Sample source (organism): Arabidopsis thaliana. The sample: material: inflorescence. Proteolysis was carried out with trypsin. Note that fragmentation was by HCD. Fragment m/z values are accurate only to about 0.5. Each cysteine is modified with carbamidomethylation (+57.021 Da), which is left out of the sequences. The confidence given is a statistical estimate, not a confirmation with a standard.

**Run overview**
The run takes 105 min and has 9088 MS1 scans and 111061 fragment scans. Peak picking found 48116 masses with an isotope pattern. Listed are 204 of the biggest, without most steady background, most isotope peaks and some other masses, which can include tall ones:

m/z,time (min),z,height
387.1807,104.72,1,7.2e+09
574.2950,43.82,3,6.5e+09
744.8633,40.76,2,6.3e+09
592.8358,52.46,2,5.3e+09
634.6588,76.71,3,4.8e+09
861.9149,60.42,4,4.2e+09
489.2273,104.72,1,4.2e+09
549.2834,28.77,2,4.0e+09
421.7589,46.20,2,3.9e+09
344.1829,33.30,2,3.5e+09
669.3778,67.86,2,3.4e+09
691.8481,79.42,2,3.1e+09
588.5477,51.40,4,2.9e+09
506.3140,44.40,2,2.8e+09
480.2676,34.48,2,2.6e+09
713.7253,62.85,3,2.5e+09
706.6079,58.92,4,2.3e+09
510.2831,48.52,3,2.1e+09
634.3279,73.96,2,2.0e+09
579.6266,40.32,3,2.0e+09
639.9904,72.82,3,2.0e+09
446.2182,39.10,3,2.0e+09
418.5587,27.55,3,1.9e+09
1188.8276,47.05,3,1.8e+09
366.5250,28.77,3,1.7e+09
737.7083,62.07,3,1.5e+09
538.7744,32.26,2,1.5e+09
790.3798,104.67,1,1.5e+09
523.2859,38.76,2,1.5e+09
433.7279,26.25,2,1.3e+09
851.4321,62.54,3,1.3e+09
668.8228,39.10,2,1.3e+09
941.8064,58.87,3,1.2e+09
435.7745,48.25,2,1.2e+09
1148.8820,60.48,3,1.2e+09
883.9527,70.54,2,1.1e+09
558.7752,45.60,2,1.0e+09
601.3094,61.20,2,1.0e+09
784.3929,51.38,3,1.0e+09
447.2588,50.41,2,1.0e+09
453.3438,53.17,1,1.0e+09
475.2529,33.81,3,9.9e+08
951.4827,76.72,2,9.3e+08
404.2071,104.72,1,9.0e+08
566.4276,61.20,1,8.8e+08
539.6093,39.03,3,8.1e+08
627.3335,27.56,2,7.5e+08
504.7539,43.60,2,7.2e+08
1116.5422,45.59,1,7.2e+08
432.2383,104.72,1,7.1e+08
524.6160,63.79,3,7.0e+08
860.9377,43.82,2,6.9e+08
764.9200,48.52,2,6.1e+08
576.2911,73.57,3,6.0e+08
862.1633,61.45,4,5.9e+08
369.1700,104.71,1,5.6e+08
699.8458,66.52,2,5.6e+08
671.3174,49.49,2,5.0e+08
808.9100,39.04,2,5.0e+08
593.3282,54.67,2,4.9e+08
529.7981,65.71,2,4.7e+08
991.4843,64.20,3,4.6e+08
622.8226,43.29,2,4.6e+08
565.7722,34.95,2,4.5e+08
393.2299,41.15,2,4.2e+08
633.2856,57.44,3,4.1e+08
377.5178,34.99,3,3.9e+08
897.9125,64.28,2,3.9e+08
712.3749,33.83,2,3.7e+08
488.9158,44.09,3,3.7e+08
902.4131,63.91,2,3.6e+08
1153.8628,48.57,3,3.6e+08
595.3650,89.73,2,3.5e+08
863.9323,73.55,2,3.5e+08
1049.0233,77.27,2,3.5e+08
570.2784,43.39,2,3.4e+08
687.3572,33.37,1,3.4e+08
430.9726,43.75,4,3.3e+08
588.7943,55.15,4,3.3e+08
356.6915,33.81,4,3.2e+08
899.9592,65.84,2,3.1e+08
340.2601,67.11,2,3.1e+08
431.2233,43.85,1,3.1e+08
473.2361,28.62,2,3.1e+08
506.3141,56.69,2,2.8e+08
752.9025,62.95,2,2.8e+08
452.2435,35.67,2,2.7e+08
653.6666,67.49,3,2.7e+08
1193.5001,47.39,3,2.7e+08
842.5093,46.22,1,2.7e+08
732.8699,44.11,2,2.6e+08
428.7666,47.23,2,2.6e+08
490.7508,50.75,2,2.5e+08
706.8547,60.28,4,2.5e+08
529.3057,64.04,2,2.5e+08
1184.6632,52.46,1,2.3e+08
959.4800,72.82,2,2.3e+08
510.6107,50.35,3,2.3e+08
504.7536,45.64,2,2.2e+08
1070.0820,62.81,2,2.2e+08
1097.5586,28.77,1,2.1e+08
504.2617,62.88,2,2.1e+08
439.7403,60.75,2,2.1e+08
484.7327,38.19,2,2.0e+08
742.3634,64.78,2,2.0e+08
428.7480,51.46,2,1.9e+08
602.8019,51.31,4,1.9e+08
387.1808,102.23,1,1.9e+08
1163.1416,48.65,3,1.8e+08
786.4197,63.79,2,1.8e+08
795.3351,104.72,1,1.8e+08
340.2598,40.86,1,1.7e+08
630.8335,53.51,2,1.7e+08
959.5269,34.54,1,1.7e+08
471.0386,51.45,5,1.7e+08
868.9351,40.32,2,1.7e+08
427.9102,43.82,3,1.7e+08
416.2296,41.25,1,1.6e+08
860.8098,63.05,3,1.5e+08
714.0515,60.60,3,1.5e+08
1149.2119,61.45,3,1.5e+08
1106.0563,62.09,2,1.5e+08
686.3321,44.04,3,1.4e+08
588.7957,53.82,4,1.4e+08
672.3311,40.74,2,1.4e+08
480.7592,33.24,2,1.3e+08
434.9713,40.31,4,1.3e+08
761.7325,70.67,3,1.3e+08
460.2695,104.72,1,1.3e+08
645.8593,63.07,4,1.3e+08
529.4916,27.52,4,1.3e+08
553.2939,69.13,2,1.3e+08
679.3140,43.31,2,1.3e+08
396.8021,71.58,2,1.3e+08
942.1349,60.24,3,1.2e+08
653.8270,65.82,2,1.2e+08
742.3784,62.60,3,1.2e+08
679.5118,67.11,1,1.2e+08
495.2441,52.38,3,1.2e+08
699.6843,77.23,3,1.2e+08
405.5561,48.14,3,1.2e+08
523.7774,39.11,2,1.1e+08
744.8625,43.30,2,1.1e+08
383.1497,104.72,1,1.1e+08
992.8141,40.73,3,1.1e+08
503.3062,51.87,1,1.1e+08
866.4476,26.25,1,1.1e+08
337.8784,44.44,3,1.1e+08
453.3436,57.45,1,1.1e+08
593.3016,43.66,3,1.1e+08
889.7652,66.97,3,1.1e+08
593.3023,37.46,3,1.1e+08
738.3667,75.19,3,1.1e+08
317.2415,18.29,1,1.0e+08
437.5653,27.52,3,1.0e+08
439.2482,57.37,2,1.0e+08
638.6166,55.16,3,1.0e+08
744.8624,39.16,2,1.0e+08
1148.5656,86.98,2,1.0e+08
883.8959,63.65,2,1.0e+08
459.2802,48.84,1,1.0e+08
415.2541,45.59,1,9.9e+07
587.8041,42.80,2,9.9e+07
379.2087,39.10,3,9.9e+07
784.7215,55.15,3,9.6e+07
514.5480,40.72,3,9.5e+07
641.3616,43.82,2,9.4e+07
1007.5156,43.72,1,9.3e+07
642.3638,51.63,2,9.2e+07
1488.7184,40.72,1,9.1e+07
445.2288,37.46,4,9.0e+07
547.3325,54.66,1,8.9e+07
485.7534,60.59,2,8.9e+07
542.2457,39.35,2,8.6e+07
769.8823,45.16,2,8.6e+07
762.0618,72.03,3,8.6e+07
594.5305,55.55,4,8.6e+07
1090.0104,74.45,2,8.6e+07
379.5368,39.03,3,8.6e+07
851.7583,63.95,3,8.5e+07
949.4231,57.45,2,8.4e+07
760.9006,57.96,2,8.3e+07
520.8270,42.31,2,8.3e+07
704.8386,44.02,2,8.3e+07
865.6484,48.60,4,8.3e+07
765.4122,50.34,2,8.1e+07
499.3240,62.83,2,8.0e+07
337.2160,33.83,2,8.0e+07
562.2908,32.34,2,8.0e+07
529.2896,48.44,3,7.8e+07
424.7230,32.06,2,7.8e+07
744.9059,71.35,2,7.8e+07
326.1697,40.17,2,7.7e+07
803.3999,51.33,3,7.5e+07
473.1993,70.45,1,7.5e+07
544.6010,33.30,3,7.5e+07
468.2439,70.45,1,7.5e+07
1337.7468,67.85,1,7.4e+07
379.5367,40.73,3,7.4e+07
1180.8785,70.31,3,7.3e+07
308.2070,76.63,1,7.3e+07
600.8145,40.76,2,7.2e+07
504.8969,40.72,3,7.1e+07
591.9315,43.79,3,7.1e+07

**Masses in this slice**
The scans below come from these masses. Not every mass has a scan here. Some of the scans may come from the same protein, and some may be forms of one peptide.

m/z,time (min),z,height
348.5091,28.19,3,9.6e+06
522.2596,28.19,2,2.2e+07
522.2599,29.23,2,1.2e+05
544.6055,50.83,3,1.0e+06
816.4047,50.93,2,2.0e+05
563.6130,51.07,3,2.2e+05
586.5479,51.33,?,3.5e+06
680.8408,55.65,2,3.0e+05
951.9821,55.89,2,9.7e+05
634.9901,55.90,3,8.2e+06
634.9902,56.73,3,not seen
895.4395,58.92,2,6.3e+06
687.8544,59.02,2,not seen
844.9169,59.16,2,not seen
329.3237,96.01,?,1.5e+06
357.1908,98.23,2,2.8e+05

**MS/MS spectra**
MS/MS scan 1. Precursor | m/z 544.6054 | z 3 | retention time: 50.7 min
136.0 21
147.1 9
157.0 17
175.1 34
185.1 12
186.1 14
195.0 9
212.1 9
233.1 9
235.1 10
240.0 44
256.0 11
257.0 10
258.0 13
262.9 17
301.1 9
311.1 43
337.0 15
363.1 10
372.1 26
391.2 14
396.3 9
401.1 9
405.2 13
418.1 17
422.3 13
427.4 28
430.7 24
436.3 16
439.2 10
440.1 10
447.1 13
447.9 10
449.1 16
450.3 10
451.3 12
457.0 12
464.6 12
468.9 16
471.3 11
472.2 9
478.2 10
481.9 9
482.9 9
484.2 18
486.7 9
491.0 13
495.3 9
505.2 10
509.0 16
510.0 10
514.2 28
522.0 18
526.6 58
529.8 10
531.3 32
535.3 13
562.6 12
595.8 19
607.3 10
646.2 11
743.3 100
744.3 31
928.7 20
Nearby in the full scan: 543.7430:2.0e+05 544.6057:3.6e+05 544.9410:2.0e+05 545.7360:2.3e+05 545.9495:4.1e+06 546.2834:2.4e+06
Fragment ions: y1 (175.1), y3 (418.1), y4 (531.3), y5 (646.2), y6 (743.3), y10^2 (595.8), b2 (258.0), y3-17 (401.1), b2-18 (240.0), b3-18 (311.1), a3 (301.1), y6^2 or b7-18^2 (372.1), y7^2 or b8-18^2 (436.3), y6 13C (744.3)
First choice: EQALFDGQPDLKDR
How sure: confident
Alternatives: -
Protein: Transcription factor SPATULA (SPT, Q9FUA4)

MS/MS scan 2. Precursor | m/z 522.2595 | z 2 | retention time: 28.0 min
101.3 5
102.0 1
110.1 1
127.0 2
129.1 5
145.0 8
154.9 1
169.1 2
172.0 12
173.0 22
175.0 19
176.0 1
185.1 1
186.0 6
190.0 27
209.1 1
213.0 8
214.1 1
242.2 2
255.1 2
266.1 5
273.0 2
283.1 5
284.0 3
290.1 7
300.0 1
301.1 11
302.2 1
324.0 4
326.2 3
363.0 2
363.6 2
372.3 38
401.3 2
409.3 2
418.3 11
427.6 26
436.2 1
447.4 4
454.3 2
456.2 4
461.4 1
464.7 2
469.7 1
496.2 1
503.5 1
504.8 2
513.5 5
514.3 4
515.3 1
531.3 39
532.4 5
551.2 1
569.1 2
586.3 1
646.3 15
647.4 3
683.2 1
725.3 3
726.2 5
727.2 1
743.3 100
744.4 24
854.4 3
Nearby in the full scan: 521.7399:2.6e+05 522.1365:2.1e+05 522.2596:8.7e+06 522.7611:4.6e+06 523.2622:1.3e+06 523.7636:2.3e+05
Compared with scan 1, this peptide measures about 588.29 Da lighter. The peaks in common include scan 1's y1, y3, y4, y5 and y6.
Fragment ions: y1 (175.0), y2 (290.1), y3 (418.3), y4 (531.3), y4^2 (266.1), y5 (646.3), y6 (743.3), y6^2 (372.3), y8^2 (464.7), b2 (173.0), b3 (301.1), y3-17 (401.3), y6-18 (725.3), y7-17 (854.4), b3-18 (283.1), a2 (145.0), y4 13C (532.4), y5 13C (647.4), y6 13C (744.4)
First choice: DGQPDLKDR
How sure: confident
Alternatives: -
Protein: Transcription factor SPATULA (SPT, Q9FUA4)

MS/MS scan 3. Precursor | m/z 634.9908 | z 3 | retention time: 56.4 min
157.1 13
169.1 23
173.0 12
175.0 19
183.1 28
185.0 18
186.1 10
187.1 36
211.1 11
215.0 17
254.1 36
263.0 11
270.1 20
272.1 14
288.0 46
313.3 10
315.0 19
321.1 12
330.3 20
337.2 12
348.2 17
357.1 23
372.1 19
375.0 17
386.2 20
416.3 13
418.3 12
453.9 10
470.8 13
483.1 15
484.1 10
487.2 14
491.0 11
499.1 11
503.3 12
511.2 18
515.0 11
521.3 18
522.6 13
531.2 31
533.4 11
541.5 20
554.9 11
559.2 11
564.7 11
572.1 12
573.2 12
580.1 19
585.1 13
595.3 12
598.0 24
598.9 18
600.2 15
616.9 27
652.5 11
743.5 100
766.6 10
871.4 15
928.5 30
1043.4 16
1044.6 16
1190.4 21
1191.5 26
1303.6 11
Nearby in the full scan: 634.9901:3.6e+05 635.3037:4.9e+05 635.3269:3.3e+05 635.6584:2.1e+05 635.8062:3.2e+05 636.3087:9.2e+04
Relative to scan 1, this peptide measures about 271.16 Da heavier. The peaks in common include scan 1's y1, y3 and y4.
Fragment ions: y1 (175.0), y3 (418.3), y4 (531.2), y6^2 (372.1), y7 (871.4), y8 (928.5), y9 (1043.4), y9^2 (522.6), y10 (1190.4), y11 (1303.6), y11^2 (652.5), b2 (215.0), b3 (272.1), b6 (600.2), y1-18 (157.1), b3-18 (254.1), b5-18 (511.2), a2 (187.1), b14^2 or y6 (743.5)
First choice: ITGEQALFDGQPDLKDR
How sure: confident
Alternatives: -
Protein: Transcription factor SPATULA (SPT, Q9FUA4)

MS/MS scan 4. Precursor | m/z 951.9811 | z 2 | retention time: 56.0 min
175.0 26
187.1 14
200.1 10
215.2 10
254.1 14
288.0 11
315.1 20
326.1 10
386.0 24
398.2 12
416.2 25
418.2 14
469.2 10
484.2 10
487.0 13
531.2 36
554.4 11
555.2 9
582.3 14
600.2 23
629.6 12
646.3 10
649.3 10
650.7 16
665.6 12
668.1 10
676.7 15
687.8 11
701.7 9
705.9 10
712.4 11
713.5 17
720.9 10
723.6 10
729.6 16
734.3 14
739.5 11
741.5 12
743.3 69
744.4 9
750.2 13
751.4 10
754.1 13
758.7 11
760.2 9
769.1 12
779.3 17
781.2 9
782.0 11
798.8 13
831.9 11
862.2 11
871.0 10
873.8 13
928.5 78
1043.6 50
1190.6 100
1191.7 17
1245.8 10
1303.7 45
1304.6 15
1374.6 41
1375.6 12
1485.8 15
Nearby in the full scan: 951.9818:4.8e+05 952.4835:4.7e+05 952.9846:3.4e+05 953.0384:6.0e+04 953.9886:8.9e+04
The same neutral mass as scan 3, at another charge and at about the same time. The peaks in common include scan 3's b6, y1, y3, y4, y8, y9, y10 and y11.
Fragment ions: y1 (175.0), y3 (418.2), y4 (531.2), y5 (646.3), y6 (743.3), y8 (928.5), y9 (1043.6), y10 (1190.6), y11 (1303.7), y12 (1374.6), y12^2 (687.8), b2 (215.2), b6 (600.2), b7 (713.5), b14 (1485.8), b3-18 (254.1), b6-18 (582.3), a2 (187.1), y6 13C (744.4), y10 13C (1191.7), y11 13C (1304.6), y12 13C (1375.6)
First choice: ITGEQALFDGQPDLKDR
How sure: confident
Alternatives: -
Protein: Transcription factor SPATULA (SPT, Q9FUA4)

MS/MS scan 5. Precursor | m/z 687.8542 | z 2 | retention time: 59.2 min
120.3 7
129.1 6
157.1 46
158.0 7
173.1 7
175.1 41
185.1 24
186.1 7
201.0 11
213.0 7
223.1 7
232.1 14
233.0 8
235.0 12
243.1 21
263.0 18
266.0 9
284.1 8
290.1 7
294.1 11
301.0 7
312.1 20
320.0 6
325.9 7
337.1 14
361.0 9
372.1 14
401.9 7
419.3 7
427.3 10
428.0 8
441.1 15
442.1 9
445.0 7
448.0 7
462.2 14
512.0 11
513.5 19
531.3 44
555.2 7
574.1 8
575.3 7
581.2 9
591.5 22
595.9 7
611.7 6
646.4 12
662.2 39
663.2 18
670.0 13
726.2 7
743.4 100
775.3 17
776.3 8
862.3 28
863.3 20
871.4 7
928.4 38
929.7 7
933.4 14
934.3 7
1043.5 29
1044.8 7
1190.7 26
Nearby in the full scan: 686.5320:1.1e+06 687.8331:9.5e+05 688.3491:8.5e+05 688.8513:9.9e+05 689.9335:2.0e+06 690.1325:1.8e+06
Against scan 1, this peptide measures about 257.10 Da lighter. The peaks in common include that scan's y1, y4, y5, y6 and y10^2.
Fragment ions: y1 (175.1), y2 (290.1), y4 (531.3), y5 (646.4), y6 (743.4), y6^2 (372.1), y7 (871.4), y8 (928.4), y9 (1043.5), y10^2 (595.9), b2 (185.1), y7-18^2 (427.3), a2 (157.1), a4 (419.3)
First choice: ALFDGQPDLKDR
How sure: confident
Alternatives: -
Protein: Transcription factor SPATULA (SPT, Q9FUA4)

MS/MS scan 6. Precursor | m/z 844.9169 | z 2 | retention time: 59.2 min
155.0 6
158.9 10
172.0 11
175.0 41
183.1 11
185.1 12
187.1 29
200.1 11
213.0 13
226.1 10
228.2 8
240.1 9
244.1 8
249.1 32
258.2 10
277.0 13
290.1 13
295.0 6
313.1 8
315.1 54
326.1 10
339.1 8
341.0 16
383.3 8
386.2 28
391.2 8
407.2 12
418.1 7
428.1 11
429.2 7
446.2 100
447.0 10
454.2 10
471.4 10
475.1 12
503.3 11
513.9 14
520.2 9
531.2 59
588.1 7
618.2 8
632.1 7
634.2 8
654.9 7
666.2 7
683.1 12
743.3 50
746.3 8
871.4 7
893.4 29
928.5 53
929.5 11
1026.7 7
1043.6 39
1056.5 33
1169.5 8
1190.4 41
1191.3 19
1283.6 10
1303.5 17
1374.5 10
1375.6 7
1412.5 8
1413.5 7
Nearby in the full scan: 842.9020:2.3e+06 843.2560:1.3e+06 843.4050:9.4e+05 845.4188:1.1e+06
Compared with scan 1, this peptide measures about 57.02 Da heavier. The peaks in common include that scan's y1, y3, y4 and y6. Shifted by that mass: that scan's b2 to 315.1 (b3 here).
Fragment ions: y1 (175.0), y2 (290.1), y3 (418.1), y4 (531.2), y6 (743.3), y7 (871.4), y8 (928.5), y9 (1043.6), y10 (1190.4), y11 (1303.5), y12 (1374.5), b2 (187.1), b3 (315.1), b4 (386.2), a2 (158.9), a6 (618.2), y8 13C (929.5), y10 13C (1191.3), y12 13C (1375.6)
First choice: GEQALFDGQPDLKDR
How sure: confident
Alternatives: -
Protein: Transcription factor SPATULA (SPT, Q9FUA4)

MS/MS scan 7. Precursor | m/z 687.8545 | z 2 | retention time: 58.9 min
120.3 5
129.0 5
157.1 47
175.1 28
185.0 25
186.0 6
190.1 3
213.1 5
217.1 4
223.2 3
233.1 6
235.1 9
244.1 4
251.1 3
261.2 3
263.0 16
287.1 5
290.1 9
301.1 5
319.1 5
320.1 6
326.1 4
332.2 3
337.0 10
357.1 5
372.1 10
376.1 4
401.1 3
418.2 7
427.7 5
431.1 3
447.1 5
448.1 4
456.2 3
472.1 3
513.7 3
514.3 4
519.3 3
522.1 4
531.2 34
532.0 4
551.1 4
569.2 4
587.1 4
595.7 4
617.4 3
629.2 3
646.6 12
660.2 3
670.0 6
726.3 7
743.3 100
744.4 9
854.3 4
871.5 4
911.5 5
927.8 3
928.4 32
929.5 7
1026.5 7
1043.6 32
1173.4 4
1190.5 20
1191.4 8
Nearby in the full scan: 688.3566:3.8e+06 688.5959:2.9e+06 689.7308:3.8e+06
Same precursor as scan 5 and at about the same time. Recurring here: that scan's y2, y4, y6, y6^2, y7, y8, y9 and y10^2.
Fragment ions: y1 (175.1), y2 (290.1), y3 (418.2), y4 (531.2), y6 (743.3), y6^2 (372.1), y7 (871.5), y8 (928.4), y9 (1043.6), y10 (1190.5), y10^2 (595.7), b2 (185.0), b3 (332.2), b4 (447.1), y3-17 (401.1), y4-17 (514.3), y5-17 (629.2), y6-17 (726.3), y7-17 (854.3), y9-17 (1026.5), y10-17 (1173.4), a2 (157.1), y6 13C (744.4), y10 13C (1191.4)
First choice: ALFDGQPDLKDR
How sure: confident
Alternatives: -
Protein: Transcription factor SPATULA (SPT, Q9FUA4)

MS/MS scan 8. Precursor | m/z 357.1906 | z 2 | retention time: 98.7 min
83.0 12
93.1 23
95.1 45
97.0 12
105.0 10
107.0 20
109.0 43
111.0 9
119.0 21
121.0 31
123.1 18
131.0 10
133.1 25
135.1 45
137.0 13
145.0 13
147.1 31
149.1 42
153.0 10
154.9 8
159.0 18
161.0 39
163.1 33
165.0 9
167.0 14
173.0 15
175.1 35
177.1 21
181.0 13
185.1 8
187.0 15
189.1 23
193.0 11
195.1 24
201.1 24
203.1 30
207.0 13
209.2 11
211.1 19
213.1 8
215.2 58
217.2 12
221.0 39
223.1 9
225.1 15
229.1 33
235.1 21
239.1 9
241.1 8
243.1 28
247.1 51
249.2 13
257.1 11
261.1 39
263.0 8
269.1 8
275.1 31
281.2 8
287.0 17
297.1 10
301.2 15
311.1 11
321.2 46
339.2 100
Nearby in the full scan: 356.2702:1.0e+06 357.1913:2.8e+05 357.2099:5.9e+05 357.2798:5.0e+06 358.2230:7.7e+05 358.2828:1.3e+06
Fragment ions: no ion series assigned
First choice: unknown

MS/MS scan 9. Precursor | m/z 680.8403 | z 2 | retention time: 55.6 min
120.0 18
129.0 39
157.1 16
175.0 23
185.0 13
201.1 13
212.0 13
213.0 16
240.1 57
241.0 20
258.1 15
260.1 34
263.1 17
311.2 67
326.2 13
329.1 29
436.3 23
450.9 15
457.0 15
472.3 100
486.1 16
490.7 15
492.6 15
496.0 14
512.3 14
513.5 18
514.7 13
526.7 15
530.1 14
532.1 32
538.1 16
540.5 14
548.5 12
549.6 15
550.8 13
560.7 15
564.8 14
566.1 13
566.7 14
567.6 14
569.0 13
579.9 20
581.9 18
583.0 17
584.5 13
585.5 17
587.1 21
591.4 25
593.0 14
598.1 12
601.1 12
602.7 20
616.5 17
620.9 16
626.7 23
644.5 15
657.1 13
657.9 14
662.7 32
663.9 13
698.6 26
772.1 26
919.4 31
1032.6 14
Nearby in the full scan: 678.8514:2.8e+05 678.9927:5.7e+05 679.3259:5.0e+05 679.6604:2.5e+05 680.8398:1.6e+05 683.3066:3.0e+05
Compared with scan 1, this peptide measures about 271.13 Da lighter. Shared peaks include that scan's b2. Moved by the same mass: scan 1's y4 to 260.1 (y2 here), y6 to 472.3 (y4 here).
Fragment ions: y2 (260.1), y4 (472.3), y8 (919.4), y9 (1032.6), b2 (258.1), b3 (329.1), y1-18 (129.0), b2-18 (240.1), b3-18 (311.2), imm(F) (120.0)
First choice: EQALFDGQPDLK
How sure: confident
Alternatives: -
Protein: Transcription factor SPATULA (SPT, Q9FUA4)

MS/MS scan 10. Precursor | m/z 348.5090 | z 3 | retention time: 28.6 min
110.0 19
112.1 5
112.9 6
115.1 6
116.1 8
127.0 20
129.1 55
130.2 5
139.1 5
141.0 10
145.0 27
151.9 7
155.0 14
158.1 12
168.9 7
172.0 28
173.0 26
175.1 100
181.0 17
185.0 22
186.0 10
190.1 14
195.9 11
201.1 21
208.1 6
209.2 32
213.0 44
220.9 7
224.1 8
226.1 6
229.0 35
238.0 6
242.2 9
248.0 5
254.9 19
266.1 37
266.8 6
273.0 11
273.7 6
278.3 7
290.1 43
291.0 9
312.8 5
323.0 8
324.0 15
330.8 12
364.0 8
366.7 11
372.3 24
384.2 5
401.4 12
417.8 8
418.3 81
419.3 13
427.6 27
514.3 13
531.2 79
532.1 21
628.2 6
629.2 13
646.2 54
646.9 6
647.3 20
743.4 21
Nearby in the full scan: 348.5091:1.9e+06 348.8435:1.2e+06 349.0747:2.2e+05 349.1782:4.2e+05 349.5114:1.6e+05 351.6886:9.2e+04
The same neutral mass as scan 2, at another charge. Shared peaks include that scan's y1, y2, y3, y4, y4^2, y5, y6 and y6^2.
Fragment ions: y1 (175.1), y2 (290.1), y3 (418.3), y4 (531.2), y4^2 (266.1), y5 (646.2), y5^2 (324.0), y6 (743.4), y6^2 (372.3), y1-17 (158.1), b2-18 (155.0), a2 (145.0), a3 or y2-17 (273.0), y3 13C (419.3), y4 13C (532.1)
First choice: DGQPDLKDR
How sure: confident
Alternatives: -
Protein: Transcription factor SPATULA (SPT, Q9FUA4)

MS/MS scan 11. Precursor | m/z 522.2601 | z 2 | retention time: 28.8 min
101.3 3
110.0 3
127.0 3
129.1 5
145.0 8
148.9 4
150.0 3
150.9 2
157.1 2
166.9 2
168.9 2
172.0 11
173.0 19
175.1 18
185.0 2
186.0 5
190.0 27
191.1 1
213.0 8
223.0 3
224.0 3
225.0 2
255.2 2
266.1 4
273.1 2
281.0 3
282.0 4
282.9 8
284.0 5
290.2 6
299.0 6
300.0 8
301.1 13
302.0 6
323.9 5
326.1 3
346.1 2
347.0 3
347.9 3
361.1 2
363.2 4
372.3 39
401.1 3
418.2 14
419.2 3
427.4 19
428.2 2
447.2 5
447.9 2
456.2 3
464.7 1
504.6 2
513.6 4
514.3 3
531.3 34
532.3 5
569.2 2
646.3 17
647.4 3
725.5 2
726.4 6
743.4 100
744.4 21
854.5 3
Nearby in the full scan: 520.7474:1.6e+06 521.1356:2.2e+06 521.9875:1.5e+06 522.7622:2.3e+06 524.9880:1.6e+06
Same neutral mass as scan 10, at another charge and at about the same time. Shared peaks include that scan's y1, y2, y3, y4, y4^2, y5, y6 and y6^2.
Fragment ions: y1 (175.1), y2 (290.2), y3 (418.2), y4 (531.3), y4^2 (266.1), y5 (646.3), y6 (743.4), y6^2 (372.3), b2 (173.0), b3 (301.1), y1-18 (157.1), y3-17 (401.1), y7-18^2 (427.4), a2 (145.0), y3 13C (419.2), y4 13C (532.3), y5 13C (647.4), y6 13C (744.4)
First choice: DGQPDLKDR
How sure: confident
Alternatives: -
Protein: Transcription factor SPATULA (SPT, Q9FUA4)

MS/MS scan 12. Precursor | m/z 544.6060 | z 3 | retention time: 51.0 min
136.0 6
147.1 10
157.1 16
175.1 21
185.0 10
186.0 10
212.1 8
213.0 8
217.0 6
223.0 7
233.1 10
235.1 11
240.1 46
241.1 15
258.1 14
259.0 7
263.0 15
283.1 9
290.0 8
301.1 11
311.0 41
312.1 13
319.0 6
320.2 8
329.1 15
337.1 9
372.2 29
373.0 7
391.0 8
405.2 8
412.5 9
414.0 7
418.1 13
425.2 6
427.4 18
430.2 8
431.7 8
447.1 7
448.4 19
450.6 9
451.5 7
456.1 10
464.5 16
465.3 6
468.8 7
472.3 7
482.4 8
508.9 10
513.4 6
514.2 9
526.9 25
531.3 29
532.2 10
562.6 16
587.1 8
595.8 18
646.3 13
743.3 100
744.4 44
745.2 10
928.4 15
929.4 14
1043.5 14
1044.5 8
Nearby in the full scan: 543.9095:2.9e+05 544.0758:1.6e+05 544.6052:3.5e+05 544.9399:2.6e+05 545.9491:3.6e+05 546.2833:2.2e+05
The same precursor as scan 1 and at about the same time. Shared peaks include that scan's b2, y1, y3, y4, y5, y6 and y10^2.
Fragment ions: y1 (175.1), y2 (290.0), y3 (418.1), y4 (531.3), y5 (646.3), y6 (743.3), y8 (928.4), y9 (1043.5), y10^2 (595.8), b2 (258.1), b3 (329.1), y1-18 (157.1), y4-17 (514.2), b2-18 (240.1), b3-18 (311.0), b4-17 (425.2), a3 (301.1), b7-18^2 or y6^2 (372.2), y4 13C (532.2), y6 13C (744.4), y9 13C (1044.5)
First choice: EQALFDGQPDLKDR
How sure: confident
Alternatives: -
Protein: Transcription factor SPATULA (SPT, Q9FUA4)

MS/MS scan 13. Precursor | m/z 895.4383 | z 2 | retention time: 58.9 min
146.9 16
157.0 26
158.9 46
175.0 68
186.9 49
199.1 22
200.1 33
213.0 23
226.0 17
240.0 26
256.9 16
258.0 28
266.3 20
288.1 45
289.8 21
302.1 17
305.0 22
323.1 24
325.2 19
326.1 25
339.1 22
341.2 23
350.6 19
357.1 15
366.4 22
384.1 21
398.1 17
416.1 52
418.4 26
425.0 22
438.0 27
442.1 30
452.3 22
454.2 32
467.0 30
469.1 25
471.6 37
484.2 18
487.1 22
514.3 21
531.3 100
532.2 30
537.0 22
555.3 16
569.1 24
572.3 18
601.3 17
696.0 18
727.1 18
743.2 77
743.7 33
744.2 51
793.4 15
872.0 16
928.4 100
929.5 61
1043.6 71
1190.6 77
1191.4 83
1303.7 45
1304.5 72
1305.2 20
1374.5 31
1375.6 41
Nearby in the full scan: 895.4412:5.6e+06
Against scan 6, the neutral mass is about 101.04 Da heavier. Shared peaks include that scan's y3, y4, y6, y8, y9, y10, y11 and y12. Shifted by that mass: that scan's b2 to 288.1 (b3 here), b3 to 416.1 (b4 here), b4 to 487.1 (b5 here).
Fragment ions: y1 (175.0), y2 (289.8), y3 (418.4), y4 (531.3), y6 (743.2), y8 (928.4), y9 (1043.6), y10 (1190.6), y11 (1303.7), y12 (1374.5), b2 (158.9), b3 (288.1), b4 (416.1), b5 (487.1), y1-18 (157.0), b4-18 (398.1), b5-18 (469.1), a6 (572.3), y4 13C (532.2), y8 13C (929.5)
First choice: TGEQALFDGQPDLKDR
How sure: confident
Alternatives: -
Protein: Transcription factor SPATULA (SPT, Q9FUA4)

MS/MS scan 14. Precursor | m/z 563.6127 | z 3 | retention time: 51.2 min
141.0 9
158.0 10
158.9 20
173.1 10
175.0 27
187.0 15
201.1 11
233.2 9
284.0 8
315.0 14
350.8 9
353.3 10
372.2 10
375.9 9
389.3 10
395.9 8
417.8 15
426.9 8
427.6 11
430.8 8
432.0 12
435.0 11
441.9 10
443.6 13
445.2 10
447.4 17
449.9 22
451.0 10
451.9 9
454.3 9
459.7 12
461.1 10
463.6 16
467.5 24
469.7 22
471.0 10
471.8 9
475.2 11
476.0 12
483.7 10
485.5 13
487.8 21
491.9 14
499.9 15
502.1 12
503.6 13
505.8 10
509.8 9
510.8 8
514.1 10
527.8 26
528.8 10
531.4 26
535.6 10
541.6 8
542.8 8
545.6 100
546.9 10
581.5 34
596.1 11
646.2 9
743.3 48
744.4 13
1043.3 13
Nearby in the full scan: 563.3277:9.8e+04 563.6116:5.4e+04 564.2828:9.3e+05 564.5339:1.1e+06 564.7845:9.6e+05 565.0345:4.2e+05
Same neutral mass as scan 6, in a different charge state, but 8 min earlier. The peaks in common include scan 6's b2, b3, y1, y4 and y6.
Fragment ions: y1 (175.0), y4 (531.4), y6 (743.3), y10^2 (596.1), b2 (187.0), b3 (315.0), a2 (158.9), y1-17 or b3^2 (158.0), b7-18^2 or y6^2 (372.2), y5 or b6 (646.2), b10 or y9 (1043.3), y6 13C (744.4)
First choice: GEQALFDGQPDLKDR
How sure: confident
Alternatives: -
Protein: Transcription factor SPATULA (SPT, Q9FUA4)

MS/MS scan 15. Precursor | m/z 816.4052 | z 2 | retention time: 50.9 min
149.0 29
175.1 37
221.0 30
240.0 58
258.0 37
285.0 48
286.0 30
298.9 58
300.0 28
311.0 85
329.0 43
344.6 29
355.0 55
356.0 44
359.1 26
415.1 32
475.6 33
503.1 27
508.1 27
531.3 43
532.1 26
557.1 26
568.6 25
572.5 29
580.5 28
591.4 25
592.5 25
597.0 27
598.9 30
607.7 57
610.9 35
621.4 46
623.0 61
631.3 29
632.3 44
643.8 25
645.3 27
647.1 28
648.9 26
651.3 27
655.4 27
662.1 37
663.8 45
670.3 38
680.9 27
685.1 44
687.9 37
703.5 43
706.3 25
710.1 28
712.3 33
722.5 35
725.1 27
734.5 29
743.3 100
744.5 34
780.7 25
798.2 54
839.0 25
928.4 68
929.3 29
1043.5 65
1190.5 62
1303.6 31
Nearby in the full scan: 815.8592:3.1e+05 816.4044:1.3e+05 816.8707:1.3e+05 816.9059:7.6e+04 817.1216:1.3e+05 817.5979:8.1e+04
Same neutral mass as scan 12, in a different charge state and at about the same time. Shared peaks include scan 12's b2, b3, y1, y4, y6, y8 and y9.
Fragment ions: y1 (175.1), y4 (531.3), y6 (743.3), y8 (928.4), y9 (1043.5), y10 (1190.5), y11 (1303.6), y12^2 (687.9), b2 (258.0), b3 (329.0), b2-18 (240.0), b3-18 (311.0), y6 13C (744.5), y8 13C (929.3)
First choice: EQALFDGQPDLKDR
How sure: confident
Alternatives: -
Protein: Transcription factor SPATULA (SPT, Q9FUA4)

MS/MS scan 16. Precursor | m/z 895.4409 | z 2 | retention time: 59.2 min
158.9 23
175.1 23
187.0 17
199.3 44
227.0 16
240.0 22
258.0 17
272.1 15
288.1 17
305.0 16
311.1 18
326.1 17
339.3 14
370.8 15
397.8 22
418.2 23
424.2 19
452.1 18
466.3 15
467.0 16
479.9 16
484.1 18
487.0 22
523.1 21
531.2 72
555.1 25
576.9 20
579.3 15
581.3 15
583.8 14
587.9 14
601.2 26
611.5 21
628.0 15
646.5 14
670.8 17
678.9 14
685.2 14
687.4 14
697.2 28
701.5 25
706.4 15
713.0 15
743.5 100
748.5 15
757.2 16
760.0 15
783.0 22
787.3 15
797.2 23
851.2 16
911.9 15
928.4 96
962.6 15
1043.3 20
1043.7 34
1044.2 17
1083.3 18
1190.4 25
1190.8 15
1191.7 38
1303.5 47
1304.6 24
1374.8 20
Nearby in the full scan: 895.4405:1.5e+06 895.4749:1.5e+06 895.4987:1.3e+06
The same precursor as scan 13 and at about the same time. The peaks in common include that scan's y3, y4, y6, y8, y9, y10, y11 and y12.
Fragment ions: y1 (175.1), y3 (418.2), y4 (531.2), y5 (646.5), y6 (743.5), y8 (928.4), y9 (1043.7), y10 (1190.4), y11 (1303.5), y12 (1374.8), b2 (158.9), b3 (288.1), b5 (487.0), y2-18 (272.1), y11 13C (1304.6)
First choice: TGEQALFDGQPDLKDR
How sure: confident
Alternatives: -
Protein: Transcription factor SPATULA (SPT, Q9FUA4)

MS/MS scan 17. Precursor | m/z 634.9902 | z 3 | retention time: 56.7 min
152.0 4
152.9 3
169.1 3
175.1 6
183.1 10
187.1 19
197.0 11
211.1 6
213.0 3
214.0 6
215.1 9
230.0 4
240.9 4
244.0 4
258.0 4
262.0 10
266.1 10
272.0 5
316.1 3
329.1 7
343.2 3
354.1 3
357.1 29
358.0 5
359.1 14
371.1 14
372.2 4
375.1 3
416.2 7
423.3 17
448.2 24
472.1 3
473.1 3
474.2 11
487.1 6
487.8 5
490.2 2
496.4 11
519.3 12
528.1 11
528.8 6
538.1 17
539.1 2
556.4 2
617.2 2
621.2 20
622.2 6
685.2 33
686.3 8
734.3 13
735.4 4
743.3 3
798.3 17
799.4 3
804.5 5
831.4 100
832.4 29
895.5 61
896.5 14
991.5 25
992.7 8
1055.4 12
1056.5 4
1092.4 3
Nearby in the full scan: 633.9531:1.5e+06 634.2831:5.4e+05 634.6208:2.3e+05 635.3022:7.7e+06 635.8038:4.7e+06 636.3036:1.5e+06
Fragment ions: y1 (175.1), y4^2 (266.1), y16^2 (895.5), b2 (215.1), b2-18 (197.0), b14-18^2 (734.3), a2 (187.1), a7 (685.2)
First choice: ITGEQALFDGQPDLKDR
How sure: doubtful
Alternatives: -
Protein: Transcription factor SPATULA (SPT, Q9FUA4), if the peptide is right

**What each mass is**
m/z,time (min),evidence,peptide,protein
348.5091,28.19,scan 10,DGQPDLKDR,SPT
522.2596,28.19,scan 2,DGQPDLKDR,SPT
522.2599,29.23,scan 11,DGQPDLKDR,SPT
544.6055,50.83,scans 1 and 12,EQALFDGQPDLKDR,SPT
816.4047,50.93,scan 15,EQALFDGQPDLKDR,SPT
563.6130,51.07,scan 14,GEQALFDGQPDLKDR,SPT
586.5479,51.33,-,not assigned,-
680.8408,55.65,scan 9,EQALFDGQPDLK,SPT
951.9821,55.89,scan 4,ITGEQALFDGQPDLKDR,SPT
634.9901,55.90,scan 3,ITGEQALFDGQPDLKDR,SPT
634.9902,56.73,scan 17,ITGEQALFDGQPDLKDR (only a guess),"SPT, if the peptide is right"
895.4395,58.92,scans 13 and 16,TGEQALFDGQPDLKDR,SPT
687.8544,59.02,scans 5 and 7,ALFDGQPDLKDR,SPT
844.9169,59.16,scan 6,GEQALFDGQPDLKDR,SPT
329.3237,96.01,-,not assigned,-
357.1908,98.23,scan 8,not assigned,-

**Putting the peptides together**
- Scans 1, 2, 3, 4, 5, 6, 7, 9, 10, 11, 12, 13, 14, 15 and 16: 7 peptides of Transcription factor SPATULA (SPT, Q9FUA4). These scans cover residues 355-371 of its 373 residues. Scan 17 may belong here too.